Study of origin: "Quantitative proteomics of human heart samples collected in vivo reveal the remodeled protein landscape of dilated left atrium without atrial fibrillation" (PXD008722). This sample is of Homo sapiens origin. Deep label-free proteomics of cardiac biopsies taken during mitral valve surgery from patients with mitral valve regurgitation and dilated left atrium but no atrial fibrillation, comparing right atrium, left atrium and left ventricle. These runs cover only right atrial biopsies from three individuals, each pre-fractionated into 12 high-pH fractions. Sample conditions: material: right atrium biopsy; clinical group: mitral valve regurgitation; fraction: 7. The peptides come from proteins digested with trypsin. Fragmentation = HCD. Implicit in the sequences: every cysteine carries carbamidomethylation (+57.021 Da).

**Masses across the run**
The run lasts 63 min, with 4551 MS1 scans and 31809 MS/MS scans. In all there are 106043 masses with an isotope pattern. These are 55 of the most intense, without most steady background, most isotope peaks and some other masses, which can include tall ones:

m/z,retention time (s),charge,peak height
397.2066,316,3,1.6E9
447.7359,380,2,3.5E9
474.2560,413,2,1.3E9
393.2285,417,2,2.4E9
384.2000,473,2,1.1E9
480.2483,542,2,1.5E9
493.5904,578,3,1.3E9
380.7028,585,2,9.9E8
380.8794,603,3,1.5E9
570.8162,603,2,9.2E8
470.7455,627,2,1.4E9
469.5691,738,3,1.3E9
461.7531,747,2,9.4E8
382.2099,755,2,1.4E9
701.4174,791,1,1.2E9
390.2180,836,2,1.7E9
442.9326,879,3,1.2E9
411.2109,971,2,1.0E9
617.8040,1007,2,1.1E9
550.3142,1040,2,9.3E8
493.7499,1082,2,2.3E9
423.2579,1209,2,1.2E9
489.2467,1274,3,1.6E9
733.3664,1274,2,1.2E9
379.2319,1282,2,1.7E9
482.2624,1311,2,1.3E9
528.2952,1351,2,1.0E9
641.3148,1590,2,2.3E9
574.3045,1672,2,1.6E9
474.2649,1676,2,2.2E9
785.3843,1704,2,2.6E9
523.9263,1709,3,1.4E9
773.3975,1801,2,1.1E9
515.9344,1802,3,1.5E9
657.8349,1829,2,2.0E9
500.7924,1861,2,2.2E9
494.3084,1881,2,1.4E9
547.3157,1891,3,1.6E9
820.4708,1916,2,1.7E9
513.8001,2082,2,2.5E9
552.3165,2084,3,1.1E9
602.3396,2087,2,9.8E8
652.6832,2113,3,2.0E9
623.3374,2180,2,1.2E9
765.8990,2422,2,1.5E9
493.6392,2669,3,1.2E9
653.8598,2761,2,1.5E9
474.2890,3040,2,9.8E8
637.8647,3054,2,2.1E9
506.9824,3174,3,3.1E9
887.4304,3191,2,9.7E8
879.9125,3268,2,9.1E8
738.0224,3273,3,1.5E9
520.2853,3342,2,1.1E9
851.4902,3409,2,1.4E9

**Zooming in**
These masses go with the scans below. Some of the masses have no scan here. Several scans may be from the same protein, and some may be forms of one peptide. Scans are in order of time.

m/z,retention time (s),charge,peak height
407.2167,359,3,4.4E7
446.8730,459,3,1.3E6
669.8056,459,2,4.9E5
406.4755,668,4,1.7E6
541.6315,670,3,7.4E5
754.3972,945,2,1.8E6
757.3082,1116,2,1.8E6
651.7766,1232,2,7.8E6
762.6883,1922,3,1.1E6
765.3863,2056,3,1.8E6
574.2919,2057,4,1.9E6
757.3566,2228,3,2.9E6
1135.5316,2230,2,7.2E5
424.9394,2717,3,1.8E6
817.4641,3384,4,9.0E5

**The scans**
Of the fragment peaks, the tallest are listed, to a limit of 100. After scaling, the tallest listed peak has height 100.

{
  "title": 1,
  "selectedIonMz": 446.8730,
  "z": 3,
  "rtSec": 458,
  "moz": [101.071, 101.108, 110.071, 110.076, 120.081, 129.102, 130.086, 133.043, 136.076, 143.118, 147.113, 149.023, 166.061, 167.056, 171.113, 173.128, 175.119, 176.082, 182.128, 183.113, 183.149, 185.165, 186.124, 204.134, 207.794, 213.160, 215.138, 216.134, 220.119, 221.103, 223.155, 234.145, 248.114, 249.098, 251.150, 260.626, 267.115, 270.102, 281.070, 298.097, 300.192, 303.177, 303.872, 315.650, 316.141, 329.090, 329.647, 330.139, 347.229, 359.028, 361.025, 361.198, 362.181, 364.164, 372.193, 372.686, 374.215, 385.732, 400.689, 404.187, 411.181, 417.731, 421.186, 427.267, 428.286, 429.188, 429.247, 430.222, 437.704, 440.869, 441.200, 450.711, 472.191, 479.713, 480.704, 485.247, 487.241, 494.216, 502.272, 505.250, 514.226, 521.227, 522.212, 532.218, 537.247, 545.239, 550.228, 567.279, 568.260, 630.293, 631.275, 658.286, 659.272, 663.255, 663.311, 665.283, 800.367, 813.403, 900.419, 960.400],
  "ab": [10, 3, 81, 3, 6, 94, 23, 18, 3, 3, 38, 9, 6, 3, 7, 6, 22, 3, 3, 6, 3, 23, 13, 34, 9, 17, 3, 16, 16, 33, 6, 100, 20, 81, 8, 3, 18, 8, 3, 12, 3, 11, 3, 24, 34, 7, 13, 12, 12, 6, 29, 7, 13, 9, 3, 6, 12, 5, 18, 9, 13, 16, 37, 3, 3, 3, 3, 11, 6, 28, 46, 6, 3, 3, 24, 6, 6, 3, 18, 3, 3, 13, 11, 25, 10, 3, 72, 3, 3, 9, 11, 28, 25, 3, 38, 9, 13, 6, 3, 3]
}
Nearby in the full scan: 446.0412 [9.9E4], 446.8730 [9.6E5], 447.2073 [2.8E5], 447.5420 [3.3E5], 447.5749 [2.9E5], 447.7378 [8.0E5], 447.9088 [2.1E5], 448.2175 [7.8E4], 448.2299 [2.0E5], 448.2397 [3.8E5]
Interpreted peaks: y1+ at 147.113, y2+ at 204.134, y3+ at 364.164, y4+ at 421.186, y5+ at 550.228, y6+ at 663.311, y7+ at 800.367, y7++ at 400.689, y8+ at 960.400, y8++ at 480.704, y9++ at 537.247, y10+++ at 404.187, y1-H2O+ at 129.102, y1-NH3+ at 130.086, y2-H2O+ at 186.124, y5-H2O+ at 532.218, y8-NH3++ at 472.191, b2-H2O+ at 248.114, b2-NH3+ at 249.098, b3-H2O+ at 361.198, b3-NH3+ at 362.181, b4-H2O+ at 521.227, b4-NH3+ at 522.212, b5-H2O+ at 658.286, b5-NH3+ at 659.272, b5-H2O++ at 329.647, b5-NH3++ at 330.139, b7-H2O+ at 900.419, b7-H2O++ at 450.711, b8-NH3++ at 479.713, a1+ at 101.071, prec-H2O+++ at 440.869, prec-NH3+++ at 441.200, internal HI-CO at 223.155, internal HI at 251.150, internal CH-CO at 270.102, internal CH at 298.097, internal HIC at 411.181, K immonium at 101.108, H immonium at 110.071, C(cam) immonium at 133.043
Peptide matches:
* QHICHIEGCGK [99%]
Protein: Transcription factor Sp4 (SP4, Q02446)

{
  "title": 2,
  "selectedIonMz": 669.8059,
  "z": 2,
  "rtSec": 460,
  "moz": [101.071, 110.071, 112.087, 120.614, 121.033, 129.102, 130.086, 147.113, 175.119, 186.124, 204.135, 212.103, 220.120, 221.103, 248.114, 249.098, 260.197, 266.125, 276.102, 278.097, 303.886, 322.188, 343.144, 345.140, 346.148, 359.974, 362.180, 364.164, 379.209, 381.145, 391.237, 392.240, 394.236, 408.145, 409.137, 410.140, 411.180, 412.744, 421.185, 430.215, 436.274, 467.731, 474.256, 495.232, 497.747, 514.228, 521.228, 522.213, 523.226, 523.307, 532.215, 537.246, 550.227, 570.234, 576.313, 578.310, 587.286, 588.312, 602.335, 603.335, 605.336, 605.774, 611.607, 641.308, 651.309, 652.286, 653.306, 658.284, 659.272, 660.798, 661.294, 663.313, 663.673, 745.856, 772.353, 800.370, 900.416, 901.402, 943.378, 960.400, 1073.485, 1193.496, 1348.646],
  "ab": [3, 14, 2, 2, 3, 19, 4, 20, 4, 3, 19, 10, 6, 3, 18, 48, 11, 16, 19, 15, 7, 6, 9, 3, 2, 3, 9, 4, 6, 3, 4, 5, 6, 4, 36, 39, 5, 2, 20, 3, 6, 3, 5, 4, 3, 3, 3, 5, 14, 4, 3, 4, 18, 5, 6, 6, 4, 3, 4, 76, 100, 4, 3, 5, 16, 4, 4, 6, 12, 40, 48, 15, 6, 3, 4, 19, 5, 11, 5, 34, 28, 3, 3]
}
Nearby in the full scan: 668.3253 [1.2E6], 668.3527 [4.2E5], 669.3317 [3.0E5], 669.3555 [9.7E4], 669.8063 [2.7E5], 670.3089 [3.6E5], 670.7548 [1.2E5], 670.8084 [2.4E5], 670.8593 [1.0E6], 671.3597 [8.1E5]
Same neutral mass as scan 1, at another charge and at about the same time. Shared peaks include that scan's y2+, y3+, y4+, y5+, y6+, y7+, y8+ and y9++.
Interpreted peaks: y1+ at 147.113, y2+ at 204.135, y3+ at 364.164, y4+ at 421.185, y5+ at 550.227, y6+ at 663.313, y7+ at 800.370, y8+ at 960.400, y9+ at 1073.485, y9++ at 537.246, y10++ at 605.774, b2+ at 266.125, b3+ at 379.209, y1-H2O+ at 129.102, y1-NH3+ at 130.086, y2-H2O+ at 186.124, y5-H2O+ at 532.215, y8-NH3+ at 943.378, b2-H2O+ at 248.114, b2-NH3+ at 249.098, b3-NH3+ at 362.180, b4-H2O+ at 521.228, b4-NH3+ at 522.213, b5-H2O+ at 658.284, b5-NH3+ at 659.272, b6-NH3+ at 772.353, b7-H2O+ at 900.416, b7-NH3+ at 901.402, a1+ at 101.071, prec-H2O++ at 660.798, prec-NH3++ at 661.294, internal HIC at 411.180, H immonium at 110.071
Peptide matches:
* QHICHIEGCGK [99%]
Protein: Transcription factor Sp4 (SP4, Q02446)

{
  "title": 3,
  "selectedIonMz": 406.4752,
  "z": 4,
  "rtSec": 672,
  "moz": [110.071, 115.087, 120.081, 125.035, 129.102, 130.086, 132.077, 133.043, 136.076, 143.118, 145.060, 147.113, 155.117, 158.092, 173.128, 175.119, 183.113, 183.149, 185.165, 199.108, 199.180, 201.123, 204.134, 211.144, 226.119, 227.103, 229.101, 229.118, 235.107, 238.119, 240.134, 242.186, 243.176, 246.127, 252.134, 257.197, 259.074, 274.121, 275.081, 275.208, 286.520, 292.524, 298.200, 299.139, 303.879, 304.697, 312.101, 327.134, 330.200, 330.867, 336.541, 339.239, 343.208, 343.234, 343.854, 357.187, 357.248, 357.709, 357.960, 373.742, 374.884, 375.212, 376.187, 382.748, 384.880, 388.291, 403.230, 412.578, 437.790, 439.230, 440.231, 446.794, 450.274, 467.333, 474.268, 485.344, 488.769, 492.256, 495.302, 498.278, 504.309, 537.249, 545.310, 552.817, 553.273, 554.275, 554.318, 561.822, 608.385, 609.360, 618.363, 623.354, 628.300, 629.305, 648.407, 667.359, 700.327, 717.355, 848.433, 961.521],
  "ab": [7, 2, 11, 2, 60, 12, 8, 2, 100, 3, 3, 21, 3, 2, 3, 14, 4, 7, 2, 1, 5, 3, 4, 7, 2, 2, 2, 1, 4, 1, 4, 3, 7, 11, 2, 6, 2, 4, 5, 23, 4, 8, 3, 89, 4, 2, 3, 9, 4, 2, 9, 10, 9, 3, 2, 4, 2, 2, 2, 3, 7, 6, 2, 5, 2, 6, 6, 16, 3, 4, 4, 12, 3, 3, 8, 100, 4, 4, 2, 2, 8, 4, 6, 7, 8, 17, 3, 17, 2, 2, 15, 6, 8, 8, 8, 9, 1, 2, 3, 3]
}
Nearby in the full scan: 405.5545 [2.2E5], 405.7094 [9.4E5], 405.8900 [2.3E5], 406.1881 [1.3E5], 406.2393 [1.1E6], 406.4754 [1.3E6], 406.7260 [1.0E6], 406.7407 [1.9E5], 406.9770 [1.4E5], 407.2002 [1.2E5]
Interpreted peaks: y1+ at 147.113, y2+ at 275.208, y5+ at 608.385, y5++ at 304.697, y6++ at 382.748, y7++ at 446.794, y7+++ at 298.200, y8++ at 504.309, y8+++ at 336.541, y9++ at 561.822, y9+++ at 374.884, y10++ at 618.363, y10+++ at 412.578, y11+++ at 450.274, b2+ at 275.081, y1-H2O+ at 129.102, y1-NH3+ at 130.086, y2-H2O+ at 257.197, y3-NH3+ at 357.248, y8-H2O++ at 495.302, y9-H2O++ at 552.817, y10-H2O++ at 609.360, H immonium at 110.071, C(cam) immonium at 133.043
Peptide matches:
* NCILDDKRPHVKK [99%]
Protein: Intermembrane lipid transfer protein VPS13A (VPS13A, Q96RL7)

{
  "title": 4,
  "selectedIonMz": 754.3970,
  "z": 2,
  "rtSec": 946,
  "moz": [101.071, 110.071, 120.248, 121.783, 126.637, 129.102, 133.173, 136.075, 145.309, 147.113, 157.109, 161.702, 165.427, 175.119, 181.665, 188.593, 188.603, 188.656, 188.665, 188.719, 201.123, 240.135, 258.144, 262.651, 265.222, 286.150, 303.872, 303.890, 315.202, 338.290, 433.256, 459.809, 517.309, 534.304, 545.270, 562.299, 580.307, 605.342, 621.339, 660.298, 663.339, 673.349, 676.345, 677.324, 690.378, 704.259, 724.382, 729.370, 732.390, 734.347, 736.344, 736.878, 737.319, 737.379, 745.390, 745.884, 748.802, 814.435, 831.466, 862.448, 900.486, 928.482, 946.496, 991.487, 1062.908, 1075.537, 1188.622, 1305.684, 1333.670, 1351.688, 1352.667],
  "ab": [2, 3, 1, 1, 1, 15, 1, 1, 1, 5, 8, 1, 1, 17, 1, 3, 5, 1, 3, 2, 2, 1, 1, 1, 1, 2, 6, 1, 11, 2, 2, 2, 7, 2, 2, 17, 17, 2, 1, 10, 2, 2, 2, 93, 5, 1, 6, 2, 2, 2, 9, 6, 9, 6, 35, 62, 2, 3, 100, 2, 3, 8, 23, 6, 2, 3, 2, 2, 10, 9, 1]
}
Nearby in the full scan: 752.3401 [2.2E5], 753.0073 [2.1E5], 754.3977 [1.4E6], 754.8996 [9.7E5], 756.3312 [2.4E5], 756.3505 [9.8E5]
Interpreted peaks: y1+ at 147.113, y8+ at 946.496, y9+ at 1075.537, y10+ at 1188.622, y11+ at 1351.688, y11++ at 676.345, b3+ at 433.256, b4+ at 562.299, y1-H2O+ at 129.102, y8-H2O+ at 928.482, y11-H2O+ at 1333.670, b4-NH3+ at 545.270, a4+ at 534.304, prec-H2O++ at 745.390, prec-NH3++ at 745.884, internal SLG-H2O at 240.135, internal SLG at 258.144, Q immonium at 101.071, Y immonium at 136.075
Peptide matches:
* RYLESLGEEQRK [80%]
Protein: Nucleobindin-1 (NUCB1, Q02818), if the peptide is right

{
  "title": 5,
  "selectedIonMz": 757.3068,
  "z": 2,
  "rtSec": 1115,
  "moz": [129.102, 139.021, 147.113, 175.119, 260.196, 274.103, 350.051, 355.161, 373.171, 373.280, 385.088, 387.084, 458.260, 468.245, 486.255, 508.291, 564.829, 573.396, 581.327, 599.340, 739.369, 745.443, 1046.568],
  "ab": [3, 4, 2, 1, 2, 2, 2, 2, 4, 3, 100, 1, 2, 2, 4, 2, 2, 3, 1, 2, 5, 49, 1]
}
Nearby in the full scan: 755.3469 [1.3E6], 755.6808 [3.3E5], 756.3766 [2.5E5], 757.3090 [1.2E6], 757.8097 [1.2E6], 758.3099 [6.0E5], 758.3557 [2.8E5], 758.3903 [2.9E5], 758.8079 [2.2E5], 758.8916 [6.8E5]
Interpreted peaks: -
Peptide matches: unassigned

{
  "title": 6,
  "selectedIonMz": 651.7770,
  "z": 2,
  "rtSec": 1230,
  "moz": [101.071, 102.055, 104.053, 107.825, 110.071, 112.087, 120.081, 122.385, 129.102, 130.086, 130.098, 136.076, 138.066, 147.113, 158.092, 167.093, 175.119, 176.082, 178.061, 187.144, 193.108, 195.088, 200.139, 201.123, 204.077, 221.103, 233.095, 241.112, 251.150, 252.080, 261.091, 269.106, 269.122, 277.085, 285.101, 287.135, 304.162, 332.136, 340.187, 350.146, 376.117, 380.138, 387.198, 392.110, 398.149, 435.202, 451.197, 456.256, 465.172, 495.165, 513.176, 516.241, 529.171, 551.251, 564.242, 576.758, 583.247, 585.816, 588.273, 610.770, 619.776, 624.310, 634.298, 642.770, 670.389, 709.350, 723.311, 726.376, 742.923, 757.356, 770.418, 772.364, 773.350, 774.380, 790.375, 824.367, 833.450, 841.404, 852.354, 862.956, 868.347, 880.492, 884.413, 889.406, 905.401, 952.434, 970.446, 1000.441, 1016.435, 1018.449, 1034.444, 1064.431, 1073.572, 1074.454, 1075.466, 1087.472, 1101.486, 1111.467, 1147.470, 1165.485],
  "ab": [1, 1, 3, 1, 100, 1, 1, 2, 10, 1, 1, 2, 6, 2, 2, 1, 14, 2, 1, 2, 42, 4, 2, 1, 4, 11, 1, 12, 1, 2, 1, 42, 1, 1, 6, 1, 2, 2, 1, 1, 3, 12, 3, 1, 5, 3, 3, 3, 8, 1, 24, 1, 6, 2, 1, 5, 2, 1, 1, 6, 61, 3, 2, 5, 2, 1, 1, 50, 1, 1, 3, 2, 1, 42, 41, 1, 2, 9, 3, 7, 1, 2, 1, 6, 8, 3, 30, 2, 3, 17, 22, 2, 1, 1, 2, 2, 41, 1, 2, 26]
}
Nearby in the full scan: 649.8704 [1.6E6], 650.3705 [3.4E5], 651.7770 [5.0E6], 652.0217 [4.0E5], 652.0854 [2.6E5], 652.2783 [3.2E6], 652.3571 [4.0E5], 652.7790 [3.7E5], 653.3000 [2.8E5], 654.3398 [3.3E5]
Interpreted peaks: y1+ at 175.119, y2+ at 304.162, y3+ at 451.197, y6+ at 790.375, y7+ at 905.401, y8+ at 1034.444, y9+ at 1165.485, y9++ at 583.247, b2+ at 269.106, b3+ at 398.149, b4+ at 513.176, b6+ at 723.311, b7+ at 852.354, y1-NH3+ at 158.092, y2-NH3+ at 287.135, y3-CH4SO+ at 387.198, y4-CH4SO+ at 516.241, y6-CH4SO+ at 726.376, y6-H2O+ at 772.364, y6-NH3+ at 773.350, y7-CH4SO+ at 841.404, y8-CH4SO+ at 970.446, y8-H2O+ at 1016.435, y9-CH4SO+ at 1101.486, y9-H2O+ at 1147.470, y9-CH4SO++ at 551.251, b3-H2O+ at 380.138, b4-H2O+ at 495.165, b9-CH4SO+ at 1064.431, a2+ at 241.112, prec-CH4SO++ at 619.776, prec-H2O++ at 642.770, internal ME-CO at 233.095, internal ME at 261.091, internal EM(ox) at 277.085, internal PLE at 340.187, internal MED at 376.117, E immonium at 102.055, M immonium at 104.053, H immonium at 110.071, R-NH3 immonium at 112.087
Peptide matches:
* HMEDPLEM(ox)ER [99%]
Protein: Cytoglobin (CYGB, Q8WWM9)

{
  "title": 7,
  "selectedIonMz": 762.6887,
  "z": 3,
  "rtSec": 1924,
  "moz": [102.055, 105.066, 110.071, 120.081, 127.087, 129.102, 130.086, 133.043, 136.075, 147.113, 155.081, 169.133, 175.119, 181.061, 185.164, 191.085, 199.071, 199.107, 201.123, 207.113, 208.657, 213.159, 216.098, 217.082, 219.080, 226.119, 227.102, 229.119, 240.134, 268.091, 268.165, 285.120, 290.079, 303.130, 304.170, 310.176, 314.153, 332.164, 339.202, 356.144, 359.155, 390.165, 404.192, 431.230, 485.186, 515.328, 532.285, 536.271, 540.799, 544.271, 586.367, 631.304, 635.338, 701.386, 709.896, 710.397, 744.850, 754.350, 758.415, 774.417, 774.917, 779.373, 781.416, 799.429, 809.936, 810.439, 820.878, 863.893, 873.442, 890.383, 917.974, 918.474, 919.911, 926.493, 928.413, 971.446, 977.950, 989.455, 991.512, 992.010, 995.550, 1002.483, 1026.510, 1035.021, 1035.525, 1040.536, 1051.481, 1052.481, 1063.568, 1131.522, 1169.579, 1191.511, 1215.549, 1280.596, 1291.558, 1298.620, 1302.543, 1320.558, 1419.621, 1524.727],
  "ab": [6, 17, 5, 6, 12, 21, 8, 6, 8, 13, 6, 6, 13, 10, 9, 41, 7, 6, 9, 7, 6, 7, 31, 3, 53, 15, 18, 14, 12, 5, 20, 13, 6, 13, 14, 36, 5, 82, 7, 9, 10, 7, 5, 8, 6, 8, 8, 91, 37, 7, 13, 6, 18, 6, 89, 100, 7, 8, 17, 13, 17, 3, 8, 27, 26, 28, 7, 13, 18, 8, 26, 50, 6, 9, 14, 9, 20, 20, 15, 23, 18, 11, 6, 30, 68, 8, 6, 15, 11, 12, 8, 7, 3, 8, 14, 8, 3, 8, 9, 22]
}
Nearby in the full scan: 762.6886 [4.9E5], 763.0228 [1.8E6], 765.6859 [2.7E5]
Interpreted peaks: y1+ at 147.113, y2+ at 310.176, y4+ at 536.271, y5+ at 635.338, y7+ at 926.493, y8+ at 1040.536, y9+ at 1169.579, y10+ at 1298.620, y12+ at 1524.727, y14++ at 863.893, y15++ at 928.413, y16++ at 977.950, b2+ at 219.080, b3+ at 332.164, b4+ at 431.230, y1-H2O+ at 129.102, y1-NH3+ at 130.086, y12-NH3++ at 754.350, b2-CH4SO+ at 155.081, b3-CH4SO+ at 268.165, b3-H2O+ at 314.153, a2+ at 191.085, a3+ at 304.170, internal PEE at 356.144, internal PEY at 390.165, internal PEEE at 485.186, E immonium at 102.055, Y immonium at 136.075
Peptide matches:
* M(ox)AIVESDPEEENYKVPEYK [99%]
Protein: Intermembrane lipid transfer protein VPS13A (VPS13A, Q96RL7)

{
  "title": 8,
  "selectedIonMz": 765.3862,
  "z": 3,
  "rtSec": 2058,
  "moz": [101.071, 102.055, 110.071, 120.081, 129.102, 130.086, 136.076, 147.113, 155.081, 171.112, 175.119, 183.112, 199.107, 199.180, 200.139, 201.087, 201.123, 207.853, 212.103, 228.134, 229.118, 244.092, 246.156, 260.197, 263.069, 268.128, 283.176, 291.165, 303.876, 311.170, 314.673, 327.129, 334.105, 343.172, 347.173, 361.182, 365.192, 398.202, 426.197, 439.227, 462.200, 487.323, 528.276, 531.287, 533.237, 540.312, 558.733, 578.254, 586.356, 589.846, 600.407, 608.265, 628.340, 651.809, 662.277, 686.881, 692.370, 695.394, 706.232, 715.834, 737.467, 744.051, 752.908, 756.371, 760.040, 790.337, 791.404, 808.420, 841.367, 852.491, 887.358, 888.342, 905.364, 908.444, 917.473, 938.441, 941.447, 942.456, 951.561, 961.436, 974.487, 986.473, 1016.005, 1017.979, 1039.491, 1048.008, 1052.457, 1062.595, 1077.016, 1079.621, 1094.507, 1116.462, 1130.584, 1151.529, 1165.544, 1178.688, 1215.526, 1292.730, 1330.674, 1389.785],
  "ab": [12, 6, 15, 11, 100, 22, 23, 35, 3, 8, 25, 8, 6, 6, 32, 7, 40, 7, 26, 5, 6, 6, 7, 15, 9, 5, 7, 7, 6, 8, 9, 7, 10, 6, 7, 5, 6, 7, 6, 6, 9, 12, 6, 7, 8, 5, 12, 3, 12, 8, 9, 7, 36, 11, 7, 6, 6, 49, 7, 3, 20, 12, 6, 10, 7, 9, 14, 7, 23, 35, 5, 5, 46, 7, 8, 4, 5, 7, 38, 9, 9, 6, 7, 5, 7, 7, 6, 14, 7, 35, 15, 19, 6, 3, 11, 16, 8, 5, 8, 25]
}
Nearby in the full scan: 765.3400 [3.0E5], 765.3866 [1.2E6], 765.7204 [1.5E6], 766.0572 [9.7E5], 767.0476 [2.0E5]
Interpreted peaks: y1+ at 147.113, y2+ at 260.197, y4+ at 487.323, y5+ at 600.407, y6+ at 737.467, y7+ at 852.491, y8+ at 951.561, y9+ at 1079.621, y9++ at 540.312, y10+ at 1178.688, y10++ at 589.846, y11+ at 1292.730, y12+ at 1389.785, y12++ at 695.394, y13++ at 752.908, y17++ at 974.487, y18++ at 1048.008, b2+ at 200.139, b3+ at 347.173, b4+ at 462.200, b5+ at 533.237, b6+ at 662.277, b7+ at 790.337, b8+ at 905.364, b10+ at 1116.462, b10++ at 558.733, b11+ at 1215.526, b11++ at 608.265, b17++ at 961.436, b18++ at 1017.979, y1-H2O+ at 129.102, y1-NH3+ at 130.086, y9-NH3+ at 1062.595, y12-NH3++ at 686.881, y14-NH3++ at 808.420, y18-CH4SO++ at 1016.005, y18-NH3++ at 1039.491, b2-NH3+ at 183.112, b3-CH4SO+ at 283.176, b4-CH4SO+ at 398.202, b8-CH4SO+ at 841.367, b8-H2O+ at 887.358, b8-NH3+ at 888.342, b10-CH4SO+ at 1052.457, b11-CH4SO+ at 1151.529, prec-CH4SO+++ at 744.051, internal AE at 201.087, internal PN at 212.103, internal VQ at 228.134, internal QD at 244.092, internal M(ox)D at 263.069, internal PNV at 311.170, internal DPN at 327.129, internal M(ox)DA at 334.105, internal HLN at 365.192, internal DPNV at 426.197, internal PNVQ at 439.227, Q immonium at 101.071, E immonium at 102.055, H immonium at 110.071
Peptide matches:
* AKM(ox)DAEQDPNVQVDHLNLLK [99%]
Protein: Nucleobindin-1 (NUCB1, Q02818)

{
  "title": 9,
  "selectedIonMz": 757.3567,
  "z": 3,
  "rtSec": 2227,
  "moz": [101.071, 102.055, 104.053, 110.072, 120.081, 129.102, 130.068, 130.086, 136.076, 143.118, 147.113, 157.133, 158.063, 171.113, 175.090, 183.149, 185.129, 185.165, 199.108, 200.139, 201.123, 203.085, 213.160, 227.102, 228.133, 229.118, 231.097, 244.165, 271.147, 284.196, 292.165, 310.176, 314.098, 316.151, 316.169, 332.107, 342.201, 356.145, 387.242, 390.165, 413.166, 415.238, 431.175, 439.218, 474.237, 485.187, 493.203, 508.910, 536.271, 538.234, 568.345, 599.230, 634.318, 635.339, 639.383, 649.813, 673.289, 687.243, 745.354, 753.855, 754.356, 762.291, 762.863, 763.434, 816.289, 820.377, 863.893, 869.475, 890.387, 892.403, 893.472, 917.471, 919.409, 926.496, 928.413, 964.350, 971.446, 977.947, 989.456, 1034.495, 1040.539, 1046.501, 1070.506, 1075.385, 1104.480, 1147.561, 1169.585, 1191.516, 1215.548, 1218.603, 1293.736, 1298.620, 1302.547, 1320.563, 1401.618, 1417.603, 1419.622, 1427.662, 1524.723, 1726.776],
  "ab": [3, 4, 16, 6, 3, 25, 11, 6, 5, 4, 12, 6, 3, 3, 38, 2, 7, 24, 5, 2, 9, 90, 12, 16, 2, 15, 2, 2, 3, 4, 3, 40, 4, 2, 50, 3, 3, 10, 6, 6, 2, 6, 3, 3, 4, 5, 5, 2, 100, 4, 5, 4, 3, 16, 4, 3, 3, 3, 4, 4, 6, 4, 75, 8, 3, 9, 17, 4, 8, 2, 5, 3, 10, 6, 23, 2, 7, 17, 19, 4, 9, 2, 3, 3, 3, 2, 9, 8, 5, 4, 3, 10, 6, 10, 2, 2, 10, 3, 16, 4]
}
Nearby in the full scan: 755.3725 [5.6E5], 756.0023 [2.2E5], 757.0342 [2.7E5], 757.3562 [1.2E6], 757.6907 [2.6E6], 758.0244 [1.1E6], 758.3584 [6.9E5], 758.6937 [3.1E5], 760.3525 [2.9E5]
Compared with scan 7, this peptide measures about 16.00 Da lighter. Shared peaks include scan 7's y7+, y8+, y9+, y10+, y12+, y14++, y15++ and y16++. Moved by the same mass: scan 7's b2+ to 203.085, b3+ to 316.169, b4+ to 415.238.
Interpreted peaks: y1+ at 147.113, y2+ at 310.176, y3+ at 439.218, y4+ at 536.271, y5+ at 635.339, y6+ at 763.434, y7+ at 926.496, y8+ at 1040.539, y9+ at 1169.585, y10+ at 1298.620, y10++ at 649.813, y11+ at 1427.662, y12+ at 1524.723, y12++ at 762.863, y13++ at 820.377, y14+ at 1726.776, y14++ at 863.893, y15++ at 928.413, y16++ at 977.947, y17++ at 1034.495, b2+ at 203.085, b3+ at 316.169, b4+ at 415.238, y1-H2O+ at 129.102, y1-NH3+ at 130.086, y2-H2O+ at 292.165, y12-H2O++ at 753.855, y12-NH3++ at 754.356, y15-H2O++ at 919.409, a2+ at 175.090, a4+ at 387.242, internal AI-CO at 157.133, internal AI at 185.129, internal IV-CO at 185.165, internal PE-CO at 199.108, internal VE-CO at 201.123, internal IV at 213.160, internal PE at 227.102, internal VE at 229.118, internal AIV at 284.196, internal ESD-H2O at 314.098, internal VES at 316.151, internal ESD at 332.107, internal IVE at 342.201, internal PEE at 356.145, internal PEY at 390.165, internal VESD at 431.175, internal PEEE at 485.187, internal PEEEN at 599.230, internal PEEENY at 762.291, E immonium at 102.055, M immonium at 104.053, Y immonium at 136.076
Peptide matches:
* MAIVESDPEEENYKVPEYK [99%]
Protein: Intermembrane lipid transfer protein VPS13A (VPS13A, Q96RL7)

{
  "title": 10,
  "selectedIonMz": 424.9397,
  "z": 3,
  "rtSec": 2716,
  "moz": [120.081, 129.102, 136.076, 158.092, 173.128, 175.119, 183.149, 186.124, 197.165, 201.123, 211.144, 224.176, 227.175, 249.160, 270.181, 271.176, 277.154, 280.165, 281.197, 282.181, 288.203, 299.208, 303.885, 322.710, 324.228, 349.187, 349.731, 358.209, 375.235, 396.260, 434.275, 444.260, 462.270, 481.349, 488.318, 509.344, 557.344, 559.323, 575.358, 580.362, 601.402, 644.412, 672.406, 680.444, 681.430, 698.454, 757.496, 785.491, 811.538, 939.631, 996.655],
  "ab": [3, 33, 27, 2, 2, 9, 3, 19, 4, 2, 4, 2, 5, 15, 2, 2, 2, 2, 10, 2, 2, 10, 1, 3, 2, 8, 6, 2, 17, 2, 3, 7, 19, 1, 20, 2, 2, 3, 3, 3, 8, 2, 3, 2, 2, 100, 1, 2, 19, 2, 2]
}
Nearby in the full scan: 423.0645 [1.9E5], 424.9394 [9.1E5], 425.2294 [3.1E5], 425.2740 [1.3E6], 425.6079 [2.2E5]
Interpreted peaks: y1+ at 175.119, y2+ at 288.203, y3+ at 375.235, y4+ at 488.318, y5+ at 601.402, y6+ at 698.454, y6++ at 349.731, y7+ at 811.538, y8+ at 939.631, y9+ at 996.655, y10++ at 580.362, b2+ at 277.154, b4+ at 462.270, b5+ at 575.358, b6+ at 672.406, b7+ at 785.491, y1-NH3+ at 158.092, y2-NH3+ at 271.176, y3-NH3+ at 358.209, y6-H2O+ at 680.444, y6-NH3+ at 681.430, b4-H2O+ at 444.260, b5-H2O+ at 557.344, a2+ at 249.160, a4+ at 434.275, a6+ at 644.412, a7+ at 757.496, internal IS-CO at 173.128, internal LP-CO at 183.149, internal GK at 186.124, internal IS at 201.123, internal LP at 211.144, internal LI at 227.175, internal GKL at 299.208, internal LPL at 324.228, internal YGK at 349.187, internal GKLP at 396.260, Y immonium at 136.076
Peptide matches:
* IYGKLPLISLR [99%]
Protein: Intermembrane lipid transfer protein VPS13A (VPS13A, Q96RL7)

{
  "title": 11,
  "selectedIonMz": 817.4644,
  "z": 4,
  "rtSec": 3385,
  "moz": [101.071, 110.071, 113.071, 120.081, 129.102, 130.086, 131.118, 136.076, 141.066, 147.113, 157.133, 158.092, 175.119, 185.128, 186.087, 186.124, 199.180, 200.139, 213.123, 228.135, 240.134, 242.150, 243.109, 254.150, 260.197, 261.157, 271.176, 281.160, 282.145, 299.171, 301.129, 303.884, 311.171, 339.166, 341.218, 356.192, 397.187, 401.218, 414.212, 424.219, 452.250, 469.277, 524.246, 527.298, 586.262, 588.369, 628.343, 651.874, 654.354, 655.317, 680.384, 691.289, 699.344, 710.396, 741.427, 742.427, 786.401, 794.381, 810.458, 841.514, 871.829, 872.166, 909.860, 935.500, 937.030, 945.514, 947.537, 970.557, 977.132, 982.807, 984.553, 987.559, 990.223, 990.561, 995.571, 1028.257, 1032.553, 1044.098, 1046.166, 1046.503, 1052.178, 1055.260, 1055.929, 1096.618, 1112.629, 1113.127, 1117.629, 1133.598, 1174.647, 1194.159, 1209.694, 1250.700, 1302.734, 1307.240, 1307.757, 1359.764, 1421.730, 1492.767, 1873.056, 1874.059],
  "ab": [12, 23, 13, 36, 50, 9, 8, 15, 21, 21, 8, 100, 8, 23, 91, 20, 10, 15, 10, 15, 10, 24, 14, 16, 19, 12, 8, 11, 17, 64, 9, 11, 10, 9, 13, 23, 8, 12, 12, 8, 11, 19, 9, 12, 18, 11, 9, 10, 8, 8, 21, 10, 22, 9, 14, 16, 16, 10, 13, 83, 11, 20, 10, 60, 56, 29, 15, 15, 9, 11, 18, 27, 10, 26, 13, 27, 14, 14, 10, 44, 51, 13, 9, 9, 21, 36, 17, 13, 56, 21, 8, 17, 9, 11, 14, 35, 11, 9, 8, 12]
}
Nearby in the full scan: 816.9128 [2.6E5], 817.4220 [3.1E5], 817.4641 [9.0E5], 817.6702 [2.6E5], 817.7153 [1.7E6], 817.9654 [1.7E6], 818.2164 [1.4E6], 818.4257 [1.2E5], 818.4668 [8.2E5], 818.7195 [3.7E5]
Interpreted peaks: y1+ at 147.113, y2+ at 260.197, y5+ at 588.369, y8+ at 841.514, y9+ at 970.557, y10+ at 1117.629, y11+ at 1174.647, y12+ at 1302.734, y12++ at 651.874, y13+ at 1359.764, y13++ at 680.384, y15++ at 810.458, y18+ at 1873.056, y18++ at 937.030, y19++ at 987.559, y20++ at 1044.098, y21++ at 1112.629, y22++ at 1194.159, y23++ at 1250.700, y24++ at 1307.240, y24+++ at 871.829, y26+++ at 947.537, y27+++ at 990.223, b2+ at 186.087, b3+ at 299.171, b6+ at 654.354, y1-H2O+ at 129.102, y1-NH3+ at 130.086, b3-H2O+ at 281.160, b3-NH3+ at 282.145, b5-NH3+ at 524.246, a2+ at 158.092, a3+ at 271.176, internal AL-CO at 157.133, internal AL at 185.128, internal GK at 186.124, internal NI-CO at 200.139, internal NI at 228.135, internal LQ at 242.150, internal QN at 243.109, internal PGV at 254.150, internal YH at 301.129, internal NII at 341.218, internal LQN at 356.192, internal PGVF at 401.218, internal LYH at 414.212, internal LQNI at 469.277, internal ILYH at 527.298, Q immonium at 101.071, H immonium at 110.071, F immonium at 120.081, Y immonium at 136.076, y24+++ M+1 at 872.166, y27+++ M+1 at 990.561, y21++ M+1 at 1113.127, y18+ M+1 at 1874.059
Peptide matches:
* NALQNIILYHLTPGVFIGKGFEPGVTNILK [99%]
Protein: Periostin (POSTN, Q15063)

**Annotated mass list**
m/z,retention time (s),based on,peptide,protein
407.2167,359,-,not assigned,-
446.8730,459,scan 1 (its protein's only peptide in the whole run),QHICHIEGCGK,SP4 (rests on one peptide)
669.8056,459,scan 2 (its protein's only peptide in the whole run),QHICHIEGCGK,SP4 (rests on one peptide)
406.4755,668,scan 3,NCILDDKRPHVKK,VPS13A
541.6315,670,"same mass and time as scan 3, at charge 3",NCILDDKRPHVKK,VPS13A
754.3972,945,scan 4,RYLESLGEEQRK (uncertain),"NUCB1, if the peptide is right"
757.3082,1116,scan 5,not assigned,-
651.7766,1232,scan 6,HMEDPLEM(ox)ER,CYGB
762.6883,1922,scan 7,M(ox)AIVESDPEEENYKVPEYK,VPS13A
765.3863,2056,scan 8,AKM(ox)DAEQDPNVQVDHLNLLK,NUCB1
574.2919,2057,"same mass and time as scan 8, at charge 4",AKM(ox)DAEQDPNVQVDHLNLLK,NUCB1
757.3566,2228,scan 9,MAIVESDPEEENYKVPEYK,VPS13A
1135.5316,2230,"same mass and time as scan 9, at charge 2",MAIVESDPEEENYKVPEYK,VPS13A
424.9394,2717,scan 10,IYGKLPLISLR,VPS13A
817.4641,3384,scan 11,NALQNIILYHLTPGVFIGKGFEPGVTNILK,POSTN

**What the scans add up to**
- Scans 3, 7, 9 and 10: 3 peptides of Intermembrane lipid transfer protein VPS13A (VPS13A, Q96RL7). These scans cover residues 766-776, 1455-1467 and 1812-1830 of its 3174 residues.